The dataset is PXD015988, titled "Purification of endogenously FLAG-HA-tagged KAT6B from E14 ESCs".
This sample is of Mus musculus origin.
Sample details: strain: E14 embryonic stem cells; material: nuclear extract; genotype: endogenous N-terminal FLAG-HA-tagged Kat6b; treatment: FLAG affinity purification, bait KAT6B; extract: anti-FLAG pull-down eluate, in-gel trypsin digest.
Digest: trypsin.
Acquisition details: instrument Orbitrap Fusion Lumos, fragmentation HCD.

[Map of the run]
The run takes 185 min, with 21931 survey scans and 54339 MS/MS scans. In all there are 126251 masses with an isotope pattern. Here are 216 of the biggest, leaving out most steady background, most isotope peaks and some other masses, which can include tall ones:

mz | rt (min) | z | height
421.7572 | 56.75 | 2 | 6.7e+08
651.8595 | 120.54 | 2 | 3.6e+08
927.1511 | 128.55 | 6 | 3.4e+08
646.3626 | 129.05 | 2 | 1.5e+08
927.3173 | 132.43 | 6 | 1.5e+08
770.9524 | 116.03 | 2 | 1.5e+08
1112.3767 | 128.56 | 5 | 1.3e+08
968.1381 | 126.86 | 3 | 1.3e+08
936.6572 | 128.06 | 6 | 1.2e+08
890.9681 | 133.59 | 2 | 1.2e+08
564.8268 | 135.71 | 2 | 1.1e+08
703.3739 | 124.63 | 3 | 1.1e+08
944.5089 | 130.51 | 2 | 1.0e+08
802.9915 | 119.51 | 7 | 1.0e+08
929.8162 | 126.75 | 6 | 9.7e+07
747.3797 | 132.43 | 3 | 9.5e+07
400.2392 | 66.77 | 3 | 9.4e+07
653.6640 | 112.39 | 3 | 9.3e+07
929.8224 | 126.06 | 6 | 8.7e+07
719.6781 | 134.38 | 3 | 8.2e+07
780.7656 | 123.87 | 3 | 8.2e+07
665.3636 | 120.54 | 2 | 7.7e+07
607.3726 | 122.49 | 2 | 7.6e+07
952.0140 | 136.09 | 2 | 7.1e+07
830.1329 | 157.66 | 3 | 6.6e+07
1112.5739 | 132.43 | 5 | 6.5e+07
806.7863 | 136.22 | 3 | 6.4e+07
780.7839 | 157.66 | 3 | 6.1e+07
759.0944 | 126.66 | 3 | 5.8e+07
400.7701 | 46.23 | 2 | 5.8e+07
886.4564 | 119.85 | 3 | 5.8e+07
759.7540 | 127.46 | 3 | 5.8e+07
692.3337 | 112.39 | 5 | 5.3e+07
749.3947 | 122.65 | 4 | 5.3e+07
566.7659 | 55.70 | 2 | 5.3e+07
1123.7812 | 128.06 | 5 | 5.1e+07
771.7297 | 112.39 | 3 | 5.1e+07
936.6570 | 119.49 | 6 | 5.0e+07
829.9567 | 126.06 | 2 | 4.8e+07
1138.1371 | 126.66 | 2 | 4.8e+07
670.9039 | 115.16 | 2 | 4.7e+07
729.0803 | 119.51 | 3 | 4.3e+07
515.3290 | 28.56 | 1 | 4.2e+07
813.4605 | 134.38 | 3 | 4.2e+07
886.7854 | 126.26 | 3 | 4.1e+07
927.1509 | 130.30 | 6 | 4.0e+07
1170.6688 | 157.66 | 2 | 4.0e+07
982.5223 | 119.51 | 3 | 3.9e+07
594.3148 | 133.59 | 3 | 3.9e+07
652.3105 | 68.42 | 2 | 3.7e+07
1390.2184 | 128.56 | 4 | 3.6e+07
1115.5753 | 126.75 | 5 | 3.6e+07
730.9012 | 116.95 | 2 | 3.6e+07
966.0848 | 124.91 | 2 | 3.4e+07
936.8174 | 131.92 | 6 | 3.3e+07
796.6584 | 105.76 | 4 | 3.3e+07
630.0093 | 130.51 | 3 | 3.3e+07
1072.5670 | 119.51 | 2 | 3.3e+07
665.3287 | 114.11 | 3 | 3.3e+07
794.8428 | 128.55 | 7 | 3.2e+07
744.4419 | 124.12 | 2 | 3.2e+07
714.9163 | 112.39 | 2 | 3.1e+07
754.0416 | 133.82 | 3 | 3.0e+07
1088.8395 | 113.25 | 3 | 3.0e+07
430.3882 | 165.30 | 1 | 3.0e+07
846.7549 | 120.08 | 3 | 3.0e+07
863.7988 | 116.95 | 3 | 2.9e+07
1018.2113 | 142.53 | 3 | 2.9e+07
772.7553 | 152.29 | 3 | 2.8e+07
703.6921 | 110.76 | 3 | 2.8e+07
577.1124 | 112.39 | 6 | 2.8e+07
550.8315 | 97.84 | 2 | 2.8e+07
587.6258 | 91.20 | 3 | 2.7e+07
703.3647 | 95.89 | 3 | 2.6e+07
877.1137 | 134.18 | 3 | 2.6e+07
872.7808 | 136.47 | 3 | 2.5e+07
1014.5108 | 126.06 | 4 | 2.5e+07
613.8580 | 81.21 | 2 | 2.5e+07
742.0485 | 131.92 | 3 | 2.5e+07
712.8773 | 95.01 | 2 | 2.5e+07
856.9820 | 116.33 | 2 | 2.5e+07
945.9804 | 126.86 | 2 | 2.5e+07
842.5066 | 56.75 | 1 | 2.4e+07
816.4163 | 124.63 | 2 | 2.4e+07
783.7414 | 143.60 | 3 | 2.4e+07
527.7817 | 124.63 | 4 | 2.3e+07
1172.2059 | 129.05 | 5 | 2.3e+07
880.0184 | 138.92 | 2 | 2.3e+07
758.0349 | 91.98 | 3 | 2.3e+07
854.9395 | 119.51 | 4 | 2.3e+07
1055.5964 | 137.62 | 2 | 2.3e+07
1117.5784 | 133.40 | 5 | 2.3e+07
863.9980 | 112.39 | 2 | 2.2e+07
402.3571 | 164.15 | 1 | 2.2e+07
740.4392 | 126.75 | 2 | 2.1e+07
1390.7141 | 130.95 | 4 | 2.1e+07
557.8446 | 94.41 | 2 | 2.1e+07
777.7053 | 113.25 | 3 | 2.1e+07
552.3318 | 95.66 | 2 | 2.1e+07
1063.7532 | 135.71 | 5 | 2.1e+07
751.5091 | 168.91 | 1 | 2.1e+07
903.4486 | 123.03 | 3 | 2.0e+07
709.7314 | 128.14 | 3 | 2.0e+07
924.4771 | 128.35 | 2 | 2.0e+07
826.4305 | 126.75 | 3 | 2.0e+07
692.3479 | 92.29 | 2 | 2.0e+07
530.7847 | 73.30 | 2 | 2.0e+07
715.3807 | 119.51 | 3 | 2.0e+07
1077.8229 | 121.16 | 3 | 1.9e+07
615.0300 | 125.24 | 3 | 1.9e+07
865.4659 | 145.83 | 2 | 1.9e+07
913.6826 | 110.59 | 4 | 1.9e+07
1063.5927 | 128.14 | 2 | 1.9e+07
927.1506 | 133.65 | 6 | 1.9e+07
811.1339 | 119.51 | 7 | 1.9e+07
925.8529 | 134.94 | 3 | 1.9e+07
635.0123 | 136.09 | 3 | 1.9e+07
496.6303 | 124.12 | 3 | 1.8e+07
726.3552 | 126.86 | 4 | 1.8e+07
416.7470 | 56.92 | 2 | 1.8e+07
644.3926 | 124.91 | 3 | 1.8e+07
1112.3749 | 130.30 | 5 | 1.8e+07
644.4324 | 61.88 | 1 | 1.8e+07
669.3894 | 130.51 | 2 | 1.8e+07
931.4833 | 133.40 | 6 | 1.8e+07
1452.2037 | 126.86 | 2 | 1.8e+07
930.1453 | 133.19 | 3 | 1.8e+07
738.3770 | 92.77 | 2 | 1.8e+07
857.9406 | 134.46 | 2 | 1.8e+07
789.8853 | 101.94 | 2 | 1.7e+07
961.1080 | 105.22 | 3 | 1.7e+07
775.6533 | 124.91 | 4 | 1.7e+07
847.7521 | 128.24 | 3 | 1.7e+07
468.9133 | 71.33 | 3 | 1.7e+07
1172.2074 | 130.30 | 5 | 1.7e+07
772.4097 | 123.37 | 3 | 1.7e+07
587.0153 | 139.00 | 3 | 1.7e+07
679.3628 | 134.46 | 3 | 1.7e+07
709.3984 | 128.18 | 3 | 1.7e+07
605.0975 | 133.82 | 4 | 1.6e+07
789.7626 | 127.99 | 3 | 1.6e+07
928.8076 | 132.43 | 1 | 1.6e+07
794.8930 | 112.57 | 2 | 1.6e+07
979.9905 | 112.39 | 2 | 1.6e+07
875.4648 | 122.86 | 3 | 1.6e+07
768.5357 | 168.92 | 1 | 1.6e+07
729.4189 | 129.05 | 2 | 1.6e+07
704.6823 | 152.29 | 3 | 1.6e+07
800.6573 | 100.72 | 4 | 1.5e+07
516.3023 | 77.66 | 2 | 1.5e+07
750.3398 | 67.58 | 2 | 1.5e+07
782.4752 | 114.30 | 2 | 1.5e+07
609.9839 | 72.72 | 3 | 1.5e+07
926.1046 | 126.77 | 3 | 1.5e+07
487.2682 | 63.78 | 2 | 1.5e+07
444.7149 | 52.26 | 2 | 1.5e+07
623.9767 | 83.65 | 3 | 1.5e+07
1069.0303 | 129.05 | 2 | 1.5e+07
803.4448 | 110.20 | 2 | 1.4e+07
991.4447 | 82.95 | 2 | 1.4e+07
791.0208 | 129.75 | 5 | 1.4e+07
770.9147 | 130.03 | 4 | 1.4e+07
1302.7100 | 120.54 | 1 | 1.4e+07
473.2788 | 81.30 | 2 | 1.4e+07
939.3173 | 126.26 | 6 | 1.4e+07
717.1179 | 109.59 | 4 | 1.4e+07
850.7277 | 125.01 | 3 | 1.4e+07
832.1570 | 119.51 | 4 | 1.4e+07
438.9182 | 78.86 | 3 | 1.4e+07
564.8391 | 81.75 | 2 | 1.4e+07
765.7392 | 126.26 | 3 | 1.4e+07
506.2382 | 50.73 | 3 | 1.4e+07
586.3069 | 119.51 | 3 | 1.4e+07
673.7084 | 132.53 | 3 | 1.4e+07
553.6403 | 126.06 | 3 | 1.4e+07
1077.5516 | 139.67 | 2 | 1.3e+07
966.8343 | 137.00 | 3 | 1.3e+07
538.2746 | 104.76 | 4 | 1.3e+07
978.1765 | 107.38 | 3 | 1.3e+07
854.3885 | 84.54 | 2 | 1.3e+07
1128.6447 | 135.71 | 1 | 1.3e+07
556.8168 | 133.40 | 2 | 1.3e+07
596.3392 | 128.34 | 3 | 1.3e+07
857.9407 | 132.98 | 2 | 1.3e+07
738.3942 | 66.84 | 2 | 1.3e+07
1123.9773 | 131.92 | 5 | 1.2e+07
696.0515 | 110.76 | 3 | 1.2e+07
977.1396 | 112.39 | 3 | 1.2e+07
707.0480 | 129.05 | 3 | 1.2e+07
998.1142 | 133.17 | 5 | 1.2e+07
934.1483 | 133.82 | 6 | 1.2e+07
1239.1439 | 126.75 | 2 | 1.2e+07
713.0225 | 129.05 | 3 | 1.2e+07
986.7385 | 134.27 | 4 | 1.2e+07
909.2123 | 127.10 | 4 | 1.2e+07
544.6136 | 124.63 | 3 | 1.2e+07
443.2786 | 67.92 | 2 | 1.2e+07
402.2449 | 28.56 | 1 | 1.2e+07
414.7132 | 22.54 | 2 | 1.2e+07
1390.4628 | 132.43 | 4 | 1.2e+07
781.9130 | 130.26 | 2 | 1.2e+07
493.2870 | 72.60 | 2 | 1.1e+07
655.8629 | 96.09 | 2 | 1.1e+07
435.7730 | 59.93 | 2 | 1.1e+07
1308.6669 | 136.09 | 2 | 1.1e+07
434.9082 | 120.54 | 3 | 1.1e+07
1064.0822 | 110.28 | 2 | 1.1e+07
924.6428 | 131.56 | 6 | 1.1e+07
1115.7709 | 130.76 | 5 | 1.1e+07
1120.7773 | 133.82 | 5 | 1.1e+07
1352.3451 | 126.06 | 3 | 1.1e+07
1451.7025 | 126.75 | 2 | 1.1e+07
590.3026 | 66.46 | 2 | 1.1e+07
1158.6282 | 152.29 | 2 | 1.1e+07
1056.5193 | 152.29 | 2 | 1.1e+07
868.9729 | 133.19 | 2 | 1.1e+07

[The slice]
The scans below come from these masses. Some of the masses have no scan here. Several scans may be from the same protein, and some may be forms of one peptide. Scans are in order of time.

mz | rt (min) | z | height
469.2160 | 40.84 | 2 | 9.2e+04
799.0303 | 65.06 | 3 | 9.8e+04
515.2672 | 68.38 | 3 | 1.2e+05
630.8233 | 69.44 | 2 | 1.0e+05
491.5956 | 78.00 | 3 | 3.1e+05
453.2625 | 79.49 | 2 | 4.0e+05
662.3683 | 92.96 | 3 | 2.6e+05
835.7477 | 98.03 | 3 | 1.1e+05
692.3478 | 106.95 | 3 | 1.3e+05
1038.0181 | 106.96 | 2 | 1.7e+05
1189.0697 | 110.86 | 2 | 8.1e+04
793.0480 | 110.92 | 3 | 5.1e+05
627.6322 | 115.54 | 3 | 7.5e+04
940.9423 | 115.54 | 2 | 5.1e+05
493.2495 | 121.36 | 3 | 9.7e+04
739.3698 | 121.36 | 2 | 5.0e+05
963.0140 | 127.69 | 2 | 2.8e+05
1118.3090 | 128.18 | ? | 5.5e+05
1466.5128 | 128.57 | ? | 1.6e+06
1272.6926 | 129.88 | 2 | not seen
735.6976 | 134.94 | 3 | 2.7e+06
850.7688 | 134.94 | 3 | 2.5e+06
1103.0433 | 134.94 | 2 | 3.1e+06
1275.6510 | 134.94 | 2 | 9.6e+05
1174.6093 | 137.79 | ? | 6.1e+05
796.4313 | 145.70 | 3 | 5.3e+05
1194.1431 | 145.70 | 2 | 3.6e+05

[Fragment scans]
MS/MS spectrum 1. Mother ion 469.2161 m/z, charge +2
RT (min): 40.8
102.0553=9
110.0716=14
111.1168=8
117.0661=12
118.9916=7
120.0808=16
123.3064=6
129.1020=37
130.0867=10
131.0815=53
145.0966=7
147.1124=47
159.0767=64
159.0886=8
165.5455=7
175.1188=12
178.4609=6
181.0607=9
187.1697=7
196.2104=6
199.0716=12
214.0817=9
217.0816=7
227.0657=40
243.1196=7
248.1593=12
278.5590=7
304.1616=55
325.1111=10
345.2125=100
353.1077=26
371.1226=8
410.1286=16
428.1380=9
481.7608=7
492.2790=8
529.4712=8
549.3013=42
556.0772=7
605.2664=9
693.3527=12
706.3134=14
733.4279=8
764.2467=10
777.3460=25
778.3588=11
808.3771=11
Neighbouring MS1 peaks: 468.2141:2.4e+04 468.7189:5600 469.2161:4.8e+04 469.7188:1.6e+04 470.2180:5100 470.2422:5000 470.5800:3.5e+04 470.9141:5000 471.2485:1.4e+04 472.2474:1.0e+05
Best candidate: EDGSGFPTK
Confidence: confident
Identified fragments: y1 147.11; y2 248.16; y3 345.21; y4 492.28; y5 549.30; y7 693.35; y8 808.38; y1-H2O 129.10; y1-NH3 130.09; b2-H2O 227.07; b4-H2O 371.12; b5-H2O 428.14; a1 102.06; a2 217.08; imm F 120.08

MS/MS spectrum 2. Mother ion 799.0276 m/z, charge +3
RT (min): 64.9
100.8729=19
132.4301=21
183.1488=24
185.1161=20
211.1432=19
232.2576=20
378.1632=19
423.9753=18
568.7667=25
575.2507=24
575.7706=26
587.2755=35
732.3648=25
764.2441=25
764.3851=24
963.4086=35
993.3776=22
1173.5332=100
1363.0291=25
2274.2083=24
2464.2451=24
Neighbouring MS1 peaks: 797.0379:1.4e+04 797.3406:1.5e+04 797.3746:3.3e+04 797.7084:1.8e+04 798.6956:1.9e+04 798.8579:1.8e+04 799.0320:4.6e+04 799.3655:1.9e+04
Best candidate: KFQDLC[Carbamidomethyl]EGN[Deamidated]GAPLSSAEDNGQR at M+1
Confidence: unlikely
Next best: KFQDLC[Carbamidomethyl]EGNGAPLSSAEDNGQR at M+2, unlikely
Identified fragments under the best match: y9 963.41; y11 1173.53; y11²⁺ 587.28

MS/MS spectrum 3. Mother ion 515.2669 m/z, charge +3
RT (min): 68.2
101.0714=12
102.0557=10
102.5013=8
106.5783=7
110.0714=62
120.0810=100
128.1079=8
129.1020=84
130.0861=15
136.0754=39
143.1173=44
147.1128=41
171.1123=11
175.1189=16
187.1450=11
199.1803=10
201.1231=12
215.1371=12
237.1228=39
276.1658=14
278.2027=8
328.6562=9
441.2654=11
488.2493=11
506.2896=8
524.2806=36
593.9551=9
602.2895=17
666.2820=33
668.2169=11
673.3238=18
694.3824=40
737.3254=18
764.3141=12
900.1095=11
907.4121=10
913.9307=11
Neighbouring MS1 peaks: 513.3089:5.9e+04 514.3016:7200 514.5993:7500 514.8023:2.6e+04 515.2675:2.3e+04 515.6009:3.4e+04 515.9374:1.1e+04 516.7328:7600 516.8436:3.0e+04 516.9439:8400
Best candidate: AHTTLLGLANM[Oxidation]ETR
Confidence: confident
Identified fragments: y1 175.12; y2 276.17; y5 666.28; y6 737.33; y8 907.41; b5 524.28; b7 694.38; y5-CH4SO 602.29; y6-CH4SO 673.32; imm E 102.06; imm H 110.07

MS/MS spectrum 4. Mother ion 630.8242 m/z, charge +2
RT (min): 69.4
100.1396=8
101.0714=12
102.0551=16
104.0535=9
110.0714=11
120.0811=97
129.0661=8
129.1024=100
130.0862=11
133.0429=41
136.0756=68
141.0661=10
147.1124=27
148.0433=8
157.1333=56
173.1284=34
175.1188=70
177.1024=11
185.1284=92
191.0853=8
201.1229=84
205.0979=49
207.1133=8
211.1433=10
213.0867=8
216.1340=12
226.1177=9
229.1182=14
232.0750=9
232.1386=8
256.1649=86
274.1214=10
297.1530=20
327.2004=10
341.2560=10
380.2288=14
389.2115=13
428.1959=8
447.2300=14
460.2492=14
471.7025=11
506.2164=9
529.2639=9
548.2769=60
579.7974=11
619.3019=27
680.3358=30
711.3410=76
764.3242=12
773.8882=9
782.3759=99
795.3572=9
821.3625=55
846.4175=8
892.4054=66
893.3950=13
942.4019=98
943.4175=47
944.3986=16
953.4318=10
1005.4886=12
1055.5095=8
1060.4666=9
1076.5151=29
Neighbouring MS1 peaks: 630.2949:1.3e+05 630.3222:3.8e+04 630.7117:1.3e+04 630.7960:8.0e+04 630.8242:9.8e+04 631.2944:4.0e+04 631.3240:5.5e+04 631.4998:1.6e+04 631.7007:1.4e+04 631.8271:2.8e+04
Best candidate: LAALASDISEDR
Confidence: confident
Identified fragments: y1 175.12; y4 506.22; y5 619.30; y7 821.36; y8 892.41; y9 1005.49; y10 1076.52; b2 185.13; b3 256.16; a2 157.13; internal AALA 327.20; imm E 102.06

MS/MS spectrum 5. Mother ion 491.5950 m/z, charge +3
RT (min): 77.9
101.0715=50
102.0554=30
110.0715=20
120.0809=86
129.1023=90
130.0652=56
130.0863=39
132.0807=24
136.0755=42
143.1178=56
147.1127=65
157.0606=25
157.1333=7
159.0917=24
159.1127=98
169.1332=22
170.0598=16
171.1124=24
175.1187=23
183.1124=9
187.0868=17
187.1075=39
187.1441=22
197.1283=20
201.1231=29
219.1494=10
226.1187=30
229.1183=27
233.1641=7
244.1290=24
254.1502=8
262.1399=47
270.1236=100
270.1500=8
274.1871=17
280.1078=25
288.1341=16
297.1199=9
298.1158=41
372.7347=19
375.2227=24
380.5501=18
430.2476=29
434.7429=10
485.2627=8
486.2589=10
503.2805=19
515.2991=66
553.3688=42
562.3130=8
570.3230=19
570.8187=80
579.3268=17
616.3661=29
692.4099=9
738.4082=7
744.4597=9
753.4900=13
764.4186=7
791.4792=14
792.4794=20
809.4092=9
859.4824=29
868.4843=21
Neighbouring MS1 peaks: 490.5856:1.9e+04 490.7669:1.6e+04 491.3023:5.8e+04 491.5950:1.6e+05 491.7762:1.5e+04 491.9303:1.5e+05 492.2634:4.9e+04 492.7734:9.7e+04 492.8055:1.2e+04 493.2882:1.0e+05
Best candidate: EWQGIDKLQLDK
Confidence: confident
Identified fragments: y1 147.11; y2 262.14; y3 375.22; y4 503.28; y5 616.37; y6 744.46; y6²⁺ 372.73; y7 859.48; y7²⁺ 430.25; y9²⁺ 515.30; y10²⁺ 579.33; y1-H2O 129.10; y1-NH3 130.09; y2-H2O 244.13; y4-NH3 486.26; y10-H2O²⁺ 570.32; y10-NH3²⁺ 570.82; b2-H2O 298.12; a1 102.06; a2 288.13; imm Q 101.07; imm W 159.09

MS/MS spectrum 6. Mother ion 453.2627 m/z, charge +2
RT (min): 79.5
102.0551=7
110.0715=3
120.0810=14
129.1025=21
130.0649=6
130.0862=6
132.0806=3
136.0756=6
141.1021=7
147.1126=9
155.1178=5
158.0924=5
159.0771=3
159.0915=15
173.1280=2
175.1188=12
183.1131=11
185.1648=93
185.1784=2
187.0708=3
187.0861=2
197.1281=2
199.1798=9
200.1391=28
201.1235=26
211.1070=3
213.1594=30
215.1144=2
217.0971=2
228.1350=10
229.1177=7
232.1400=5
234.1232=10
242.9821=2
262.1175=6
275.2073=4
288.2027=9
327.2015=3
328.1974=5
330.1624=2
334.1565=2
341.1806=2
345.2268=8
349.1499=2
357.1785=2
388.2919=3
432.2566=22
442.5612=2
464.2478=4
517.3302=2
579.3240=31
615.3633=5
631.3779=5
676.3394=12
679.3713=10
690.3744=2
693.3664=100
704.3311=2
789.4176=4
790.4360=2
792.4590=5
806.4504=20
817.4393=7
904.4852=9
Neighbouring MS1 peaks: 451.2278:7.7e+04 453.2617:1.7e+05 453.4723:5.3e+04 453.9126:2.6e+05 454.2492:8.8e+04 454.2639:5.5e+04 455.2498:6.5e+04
Best candidate: VLNFSLGR
Confidence: probable
Identified fragments: y1 175.12; y2 232.14; y3 345.23; y4 432.26; y5 579.32; y6 693.37; y7 806.45; b2 213.16; b3 327.20; y1-NH3 158.09; y2-NH3 215.11; y3-NH3 328.20; y6-NH3 676.34; y7-NH3 789.42; a2 185.16; internal SL-CO 173.13; internal SL-H2O 183.11; internal LN-CO 200.14; internal SL 201.12; internal LN 228.14; internal NF-CO 234.12; internal NF 262.12; internal NFS 349.15; imm F 120.08

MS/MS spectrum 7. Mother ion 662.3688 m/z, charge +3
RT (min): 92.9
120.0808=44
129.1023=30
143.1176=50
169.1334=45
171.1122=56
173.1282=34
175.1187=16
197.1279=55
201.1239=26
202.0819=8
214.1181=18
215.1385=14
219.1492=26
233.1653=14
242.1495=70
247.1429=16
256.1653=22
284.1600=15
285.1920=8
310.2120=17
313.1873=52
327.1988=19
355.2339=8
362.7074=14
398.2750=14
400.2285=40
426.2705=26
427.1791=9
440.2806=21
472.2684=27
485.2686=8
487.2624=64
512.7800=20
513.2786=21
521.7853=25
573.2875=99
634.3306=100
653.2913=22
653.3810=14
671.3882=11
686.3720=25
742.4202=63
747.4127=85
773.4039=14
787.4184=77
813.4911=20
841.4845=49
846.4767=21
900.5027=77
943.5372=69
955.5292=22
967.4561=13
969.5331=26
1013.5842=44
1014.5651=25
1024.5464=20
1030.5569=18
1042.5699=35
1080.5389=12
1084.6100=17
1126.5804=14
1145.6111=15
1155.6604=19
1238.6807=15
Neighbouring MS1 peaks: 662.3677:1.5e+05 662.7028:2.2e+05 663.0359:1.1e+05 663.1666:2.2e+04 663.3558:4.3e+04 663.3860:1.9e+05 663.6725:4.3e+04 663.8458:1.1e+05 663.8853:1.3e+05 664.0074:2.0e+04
Best candidate: RGLSLGSAVNSPVLFSPAGR
Confidence: confident
Identified fragments: y1 175.12; y4 400.23; y5 487.26; y6 634.33; y7 747.41; y8 846.48; y9 943.54; y9²⁺ 472.27; y10 1030.56; b7 671.39; b8 742.42; b9 841.48; b10 955.53; b11 1042.57; b11²⁺ 521.79; b13 1238.68; b7-H2O 653.38; b8-H2O²⁺ 362.71; b11-H2O 1024.55; b11-H2O²⁺ 512.78; b11-NH3²⁺ 513.28; a9 813.49; a11 1014.57; internal GL-CO 143.12; internal PV-CO 169.13; internal GL 171.11; internal LS-CO 173.13; internal PV 197.13; internal LS 201.12; internal NS 202.08; internal VN 214.12; internal SPV 284.16; internal PVL 310.21; imm F 120.08

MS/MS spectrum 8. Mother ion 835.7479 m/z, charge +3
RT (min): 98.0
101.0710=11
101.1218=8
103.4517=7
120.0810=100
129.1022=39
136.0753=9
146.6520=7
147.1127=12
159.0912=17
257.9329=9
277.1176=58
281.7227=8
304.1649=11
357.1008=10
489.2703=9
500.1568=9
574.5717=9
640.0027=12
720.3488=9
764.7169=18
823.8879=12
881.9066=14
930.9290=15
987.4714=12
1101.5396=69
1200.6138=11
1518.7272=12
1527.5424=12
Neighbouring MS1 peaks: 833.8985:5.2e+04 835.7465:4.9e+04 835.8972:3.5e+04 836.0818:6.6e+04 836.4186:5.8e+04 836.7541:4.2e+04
Best candidate: GVFEVIVDQSAC[Carbamidomethyl]VPQESVEERK
Confidence: probable
Identified fragments: y1 147.11; y9 1101.54; y10 1200.61; y13 1518.73; y14²⁺ 823.89; y16²⁺ 930.93; y17²⁺ 987.47; b3 304.16; a2 129.10; internal FE 277.12; internal FEVI 489.27; imm Q 101.07; imm F 120.08

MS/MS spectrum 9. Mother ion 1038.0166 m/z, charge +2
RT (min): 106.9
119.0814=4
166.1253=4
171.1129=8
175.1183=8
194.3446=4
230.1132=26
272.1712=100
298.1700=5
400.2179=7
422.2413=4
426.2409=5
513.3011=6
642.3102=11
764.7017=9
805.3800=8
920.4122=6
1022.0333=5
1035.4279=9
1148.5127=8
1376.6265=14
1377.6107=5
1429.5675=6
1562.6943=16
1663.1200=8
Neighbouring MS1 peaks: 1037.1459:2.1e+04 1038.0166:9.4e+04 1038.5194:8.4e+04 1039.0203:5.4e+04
Best candidate: AVTQISVDLIDDYPASDPR
Confidence: confident
Identified fragments: y1 175.12; y2 272.17; y6 642.31; y7 805.38; y8 920.41; y9 1035.43; y10 1148.51; y12 1376.63; b2 171.11; b4 400.22; b5 513.30; internal TQ 230.11

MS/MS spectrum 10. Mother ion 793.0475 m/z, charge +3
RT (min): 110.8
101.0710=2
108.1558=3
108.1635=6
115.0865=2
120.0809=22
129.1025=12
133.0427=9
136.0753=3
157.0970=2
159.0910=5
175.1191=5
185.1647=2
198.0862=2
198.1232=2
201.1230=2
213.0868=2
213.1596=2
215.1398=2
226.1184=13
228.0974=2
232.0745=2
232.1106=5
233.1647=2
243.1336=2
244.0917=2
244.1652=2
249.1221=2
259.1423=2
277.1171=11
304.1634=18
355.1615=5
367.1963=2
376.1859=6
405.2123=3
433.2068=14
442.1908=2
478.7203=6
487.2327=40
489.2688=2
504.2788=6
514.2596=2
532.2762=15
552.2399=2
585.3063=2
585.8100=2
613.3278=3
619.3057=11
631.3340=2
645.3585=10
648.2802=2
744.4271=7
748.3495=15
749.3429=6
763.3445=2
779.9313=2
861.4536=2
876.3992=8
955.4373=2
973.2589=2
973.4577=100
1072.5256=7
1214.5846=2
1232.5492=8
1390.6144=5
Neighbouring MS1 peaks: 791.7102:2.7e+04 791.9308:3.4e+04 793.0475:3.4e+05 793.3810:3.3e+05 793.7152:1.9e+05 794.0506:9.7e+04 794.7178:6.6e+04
Compared with scan 8, the neutral mass is about 128.10 Da lighter. Shared peaks include scan 8's b3. Moved by the same mass: that scan's y9 to 973.46 (y8 here), y10 to 1072.53 (y9 here), y13 to 1390.61 (y12 here).
Best candidate: GVFEVIVDQSAC[Carbamidomethyl]VPQESVEER
Confidence: confident
Identified fragments: y1 175.12; y5 619.31; y6 748.35; y7 876.40; y8 973.46; y8²⁺ 487.23; y9 1072.53; y10 1232.55; y12 1390.61; b2 157.10; b3 304.16; b4 433.21; b5 532.28; b6 645.36; b7 744.43; y8-H2O 955.44; y8-NH3²⁺ 478.72; b5-H2O 514.26; a2 129.10; a4 405.21; a5 504.28; internal VI-CO 185.16; internal PQ-CO 198.12; internal VI 213.16; internal PQ 226.12; internal AC[Carbamidomethyl] 232.07; internal DQ 244.09; internal FE-CO 249.12; internal FE 277.12; internal PQE 355.16; internal VFE 376.19; internal PQES 442.19; internal FEVI 489.27; imm Q 101.07; imm F 120.08; imm C(cam) 133.04

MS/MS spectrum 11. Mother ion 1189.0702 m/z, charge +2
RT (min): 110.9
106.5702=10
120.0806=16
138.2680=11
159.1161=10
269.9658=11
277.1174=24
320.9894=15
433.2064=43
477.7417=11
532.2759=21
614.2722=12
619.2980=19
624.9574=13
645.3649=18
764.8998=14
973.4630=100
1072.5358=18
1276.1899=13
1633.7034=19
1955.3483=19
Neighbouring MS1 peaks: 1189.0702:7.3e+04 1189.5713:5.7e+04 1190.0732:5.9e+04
Same neutral mass as scan 10, at another charge and at about the same time. Recurring here: scan 10's b4, b5, b6, y5, y8 and y9.
Best candidate: GVFEVIVDQSAC[Carbamidomethyl]VPQESVEER
Confidence: probable
Identified fragments: y5 619.30; y8 973.46; y9 1072.54; y14 1633.70; b4 433.21; b5 532.28; b6 645.36; internal FE 277.12; imm F 120.08

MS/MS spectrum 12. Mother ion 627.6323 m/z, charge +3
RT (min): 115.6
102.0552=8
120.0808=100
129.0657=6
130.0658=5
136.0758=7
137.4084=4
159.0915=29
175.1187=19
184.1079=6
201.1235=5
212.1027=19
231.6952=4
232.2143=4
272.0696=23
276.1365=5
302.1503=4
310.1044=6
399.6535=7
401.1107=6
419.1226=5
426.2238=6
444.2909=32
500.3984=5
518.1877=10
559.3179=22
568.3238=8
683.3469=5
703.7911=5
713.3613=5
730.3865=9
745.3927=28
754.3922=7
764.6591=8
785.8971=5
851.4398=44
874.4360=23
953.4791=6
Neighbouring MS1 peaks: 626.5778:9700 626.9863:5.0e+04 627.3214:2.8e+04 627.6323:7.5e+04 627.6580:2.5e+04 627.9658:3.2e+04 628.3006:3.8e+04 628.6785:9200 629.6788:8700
Best candidate: EC[Carbamidomethyl]EVPNSLTPADVFFR
Confidence: probable
Identified fragments: y1 175.12; y4 568.32; y5 683.35; y6 754.39; y7 851.44; y7²⁺ 426.22; b3 419.12; b4 518.19; b2-H2O 272.07; b3-H2O 401.11; a1 102.06; internal SL 201.12; imm F 120.08
Likely co-fragmented peptide: NPPPPINFQEWDGLVR, 3+, precursor 626.99. Ions: b2 212.10; y4 444.29; y5 559.32; b7 730.39; y7 874.44

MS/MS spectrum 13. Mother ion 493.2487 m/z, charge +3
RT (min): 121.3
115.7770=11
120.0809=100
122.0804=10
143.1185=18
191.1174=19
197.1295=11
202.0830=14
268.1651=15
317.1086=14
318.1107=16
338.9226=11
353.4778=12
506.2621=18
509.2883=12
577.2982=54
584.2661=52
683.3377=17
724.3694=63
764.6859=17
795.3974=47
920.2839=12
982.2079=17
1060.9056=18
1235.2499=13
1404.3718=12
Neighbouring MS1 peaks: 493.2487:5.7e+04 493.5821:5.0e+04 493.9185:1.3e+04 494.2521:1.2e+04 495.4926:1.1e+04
Best candidate: SNDPVAVAFADMLK
Confidence: confident
Identified fragments: y4 506.26; y5 577.30; y6 724.37; y7 795.40; b2 202.08; b3 317.11; b6 584.27; b7 683.34; internal PV 197.13; internal PVA 268.17; internal ADM 318.11; imm F 120.08

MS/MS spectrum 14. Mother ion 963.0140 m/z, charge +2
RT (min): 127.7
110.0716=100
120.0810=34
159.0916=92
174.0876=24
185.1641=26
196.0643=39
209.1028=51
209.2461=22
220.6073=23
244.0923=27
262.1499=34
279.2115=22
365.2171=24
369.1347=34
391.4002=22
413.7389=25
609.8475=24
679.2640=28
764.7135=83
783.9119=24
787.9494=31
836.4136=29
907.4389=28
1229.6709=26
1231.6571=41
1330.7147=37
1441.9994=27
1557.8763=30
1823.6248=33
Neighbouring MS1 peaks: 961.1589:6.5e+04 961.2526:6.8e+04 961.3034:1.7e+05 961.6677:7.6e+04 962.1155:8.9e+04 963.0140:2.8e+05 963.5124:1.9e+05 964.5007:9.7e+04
Best candidate: AHC[Carbamidomethyl]LLVDFLHQVGLFR
Confidence: probable
Identified fragments: y10 1231.66; y11 1330.71; b2 209.10; b3 369.13; imm H 110.07; imm F 120.08

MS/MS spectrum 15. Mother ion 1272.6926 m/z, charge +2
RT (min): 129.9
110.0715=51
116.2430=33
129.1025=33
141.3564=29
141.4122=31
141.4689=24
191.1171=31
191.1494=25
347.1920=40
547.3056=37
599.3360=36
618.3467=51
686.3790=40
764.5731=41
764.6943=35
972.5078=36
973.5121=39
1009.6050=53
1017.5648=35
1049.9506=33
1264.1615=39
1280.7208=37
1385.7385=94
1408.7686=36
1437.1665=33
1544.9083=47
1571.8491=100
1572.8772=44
Best candidate: RSELLSPLLTLGQYPWAASLAEK at M+1
Confidence: probable
Next best: RSELLSPLLTLGQ[Deamidated]YPWAASLAEK, unlikely
Identified fragments under the best match: y3 347.19; y5 547.31; y6 618.35; y9 972.51; b5 599.34; b6 686.38; b9 1009.61; b14 1571.85; y1-H2O 129.10; y9 13C 973.51

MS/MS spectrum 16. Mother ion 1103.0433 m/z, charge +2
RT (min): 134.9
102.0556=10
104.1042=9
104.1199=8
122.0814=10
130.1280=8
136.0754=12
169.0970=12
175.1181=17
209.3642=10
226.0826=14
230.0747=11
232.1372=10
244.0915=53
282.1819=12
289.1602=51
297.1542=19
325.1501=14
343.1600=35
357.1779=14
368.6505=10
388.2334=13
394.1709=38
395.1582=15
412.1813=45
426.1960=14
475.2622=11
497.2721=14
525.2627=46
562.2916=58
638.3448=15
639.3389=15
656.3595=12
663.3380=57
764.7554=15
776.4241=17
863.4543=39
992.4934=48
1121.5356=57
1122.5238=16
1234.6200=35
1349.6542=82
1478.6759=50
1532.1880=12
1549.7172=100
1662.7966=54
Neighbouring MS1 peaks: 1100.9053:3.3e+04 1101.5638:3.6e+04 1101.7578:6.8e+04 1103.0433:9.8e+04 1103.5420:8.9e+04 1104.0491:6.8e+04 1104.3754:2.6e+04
Best candidate: ENVSLLAEDLEESLTSSVGGR
Confidence: confident
Identified fragments: y1 175.12; y2 232.14; y3 289.16; y4 388.23; y5 475.26; y6 562.29; y7 663.34; y8 776.42; y9 863.45; y10 992.49; y11 1121.54; y12 1234.62; y13 1349.65; y14 1478.68; y15 1549.72; y16 1662.80; b2 244.09; b3 343.16; b6 656.36; b2-H2O 226.08; b3-H2O 325.15; b4-H2O 412.18; b5-H2O 525.26; b6-H2O 638.34; b6-NH3 639.34; a1 102.06

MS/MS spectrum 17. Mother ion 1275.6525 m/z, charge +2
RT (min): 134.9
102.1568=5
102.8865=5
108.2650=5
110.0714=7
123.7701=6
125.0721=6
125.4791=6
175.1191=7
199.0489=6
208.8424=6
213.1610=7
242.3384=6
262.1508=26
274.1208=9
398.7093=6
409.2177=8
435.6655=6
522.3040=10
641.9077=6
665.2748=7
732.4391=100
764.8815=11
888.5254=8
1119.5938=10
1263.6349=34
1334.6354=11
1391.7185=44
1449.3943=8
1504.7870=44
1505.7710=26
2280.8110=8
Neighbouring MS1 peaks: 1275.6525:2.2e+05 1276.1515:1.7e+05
Best candidate: IVFDTQGDGILGAGSC[Carbamidomethyl]AGVPILFSR
Confidence: probable
Identified fragments: y1 175.12; y2 262.15; y3 409.22; y4 522.30; y6 732.44; y8 888.53; y10 1119.59; y12 1263.63; y14 1391.72; y15 1504.79; b2 213.16

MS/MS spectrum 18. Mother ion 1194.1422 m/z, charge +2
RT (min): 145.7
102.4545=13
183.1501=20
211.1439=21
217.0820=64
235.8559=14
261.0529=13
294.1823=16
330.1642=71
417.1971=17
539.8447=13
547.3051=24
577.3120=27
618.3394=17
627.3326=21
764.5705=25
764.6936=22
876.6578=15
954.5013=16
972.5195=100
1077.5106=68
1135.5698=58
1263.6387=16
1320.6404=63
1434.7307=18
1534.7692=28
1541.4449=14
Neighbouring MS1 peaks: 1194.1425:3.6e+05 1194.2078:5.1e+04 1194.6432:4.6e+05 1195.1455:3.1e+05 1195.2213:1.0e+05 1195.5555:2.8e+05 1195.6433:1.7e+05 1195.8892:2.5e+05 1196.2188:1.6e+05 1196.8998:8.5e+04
Best candidate: SELLSPLLTLGQYPWAASLAEK
Confidence: probable
Identified fragments: y5 547.31; y6 618.34; y9 972.52; y10 1135.57; y11 1263.64; y12 1320.64; y14 1534.77; b2 217.08; b3 330.16; b6 627.33; y9-H2O 954.50; internal PL-CO 183.15; internal PL 211.14

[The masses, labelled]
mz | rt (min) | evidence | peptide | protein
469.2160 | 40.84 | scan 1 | EDGSGFPTK | Rrp1b
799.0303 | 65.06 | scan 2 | KFQDLC[Carbamidomethyl]EGN[Deamidated]GAPLSSAEDNGQR at M+1 (only a guess) | Rrp1b, if the peptide is right
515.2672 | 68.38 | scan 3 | AHTTLLGLANM[Oxidation]ETR | Nup133
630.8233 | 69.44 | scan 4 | LAALASDISEDR | Nup133
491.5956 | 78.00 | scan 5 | EWQGIDKLQLDK | Rrp1b
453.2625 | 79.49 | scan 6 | VLNFSLGR | -
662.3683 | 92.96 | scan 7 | RGLSLGSAVNSPVLFSPAGR | Nup133
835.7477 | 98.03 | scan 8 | GVFEVIVDQSAC[Carbamidomethyl]VPQESVEERK | Rrp1b
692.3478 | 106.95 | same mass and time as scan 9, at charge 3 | AVTQISVDLIDDYPASDPR | Nup133
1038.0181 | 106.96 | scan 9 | AVTQISVDLIDDYPASDPR | Nup133
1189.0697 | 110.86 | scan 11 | GVFEVIVDQSAC[Carbamidomethyl]VPQESVEER | Rrp1b
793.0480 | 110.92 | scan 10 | GVFEVIVDQSAC[Carbamidomethyl]VPQESVEER | Rrp1b
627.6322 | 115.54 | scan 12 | EC[Carbamidomethyl]EVPNSLTPADVFFR | Nup133
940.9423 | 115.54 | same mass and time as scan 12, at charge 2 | EC[Carbamidomethyl]EVPNSLTPADVFFR | Nup133
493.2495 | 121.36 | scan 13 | SNDPVAVAFADMLK | Tmod3
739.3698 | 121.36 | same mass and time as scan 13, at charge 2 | SNDPVAVAFADMLK | Tmod3
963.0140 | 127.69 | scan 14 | AHC[Carbamidomethyl]LLVDFLHQVGLFR | Nup133
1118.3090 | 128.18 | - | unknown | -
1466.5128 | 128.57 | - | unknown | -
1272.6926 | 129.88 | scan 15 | RSELLSPLLTLGQYPWAASLAEK at M+1 | Nup133
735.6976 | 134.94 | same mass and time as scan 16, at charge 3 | ENVSLLAEDLEESLTSSVGGR | Nup133
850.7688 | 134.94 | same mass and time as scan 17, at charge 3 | IVFDTQGDGILGAGSC[Carbamidomethyl]AGVPILFSR | Nup133
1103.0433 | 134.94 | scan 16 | ENVSLLAEDLEESLTSSVGGR | Nup133
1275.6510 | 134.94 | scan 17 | IVFDTQGDGILGAGSC[Carbamidomethyl]AGVPILFSR | Nup133
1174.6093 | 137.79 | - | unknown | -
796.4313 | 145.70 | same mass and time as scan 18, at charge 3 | SELLSPLLTLGQYPWAASLAEK | Nup133
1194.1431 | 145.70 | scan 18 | SELLSPLLTLGQYPWAASLAEK | Nup133

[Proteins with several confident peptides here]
- Scans 1, 5, 8, 10 and 11: 4 peptides of Ribosomal RNA processing protein 1 homolog B (Rrp1b, Q91YK2). These scans cover residues 105-116, 215-236 and 239-247 of its 724 residues. Scan 2 may belong here too.
- Scans 3, 4, 7, 9, 12, 14, 15, 16, 17 and 18: 10 peptides of Nuclear pore complex protein Nup133 (Nup133, Q8R0G9). These scans cover residues 34-53, 441-465, 476-496, 559-577, 606-621, 675-690, 842-864, 948-961 and 975-986 of its 1155 residues.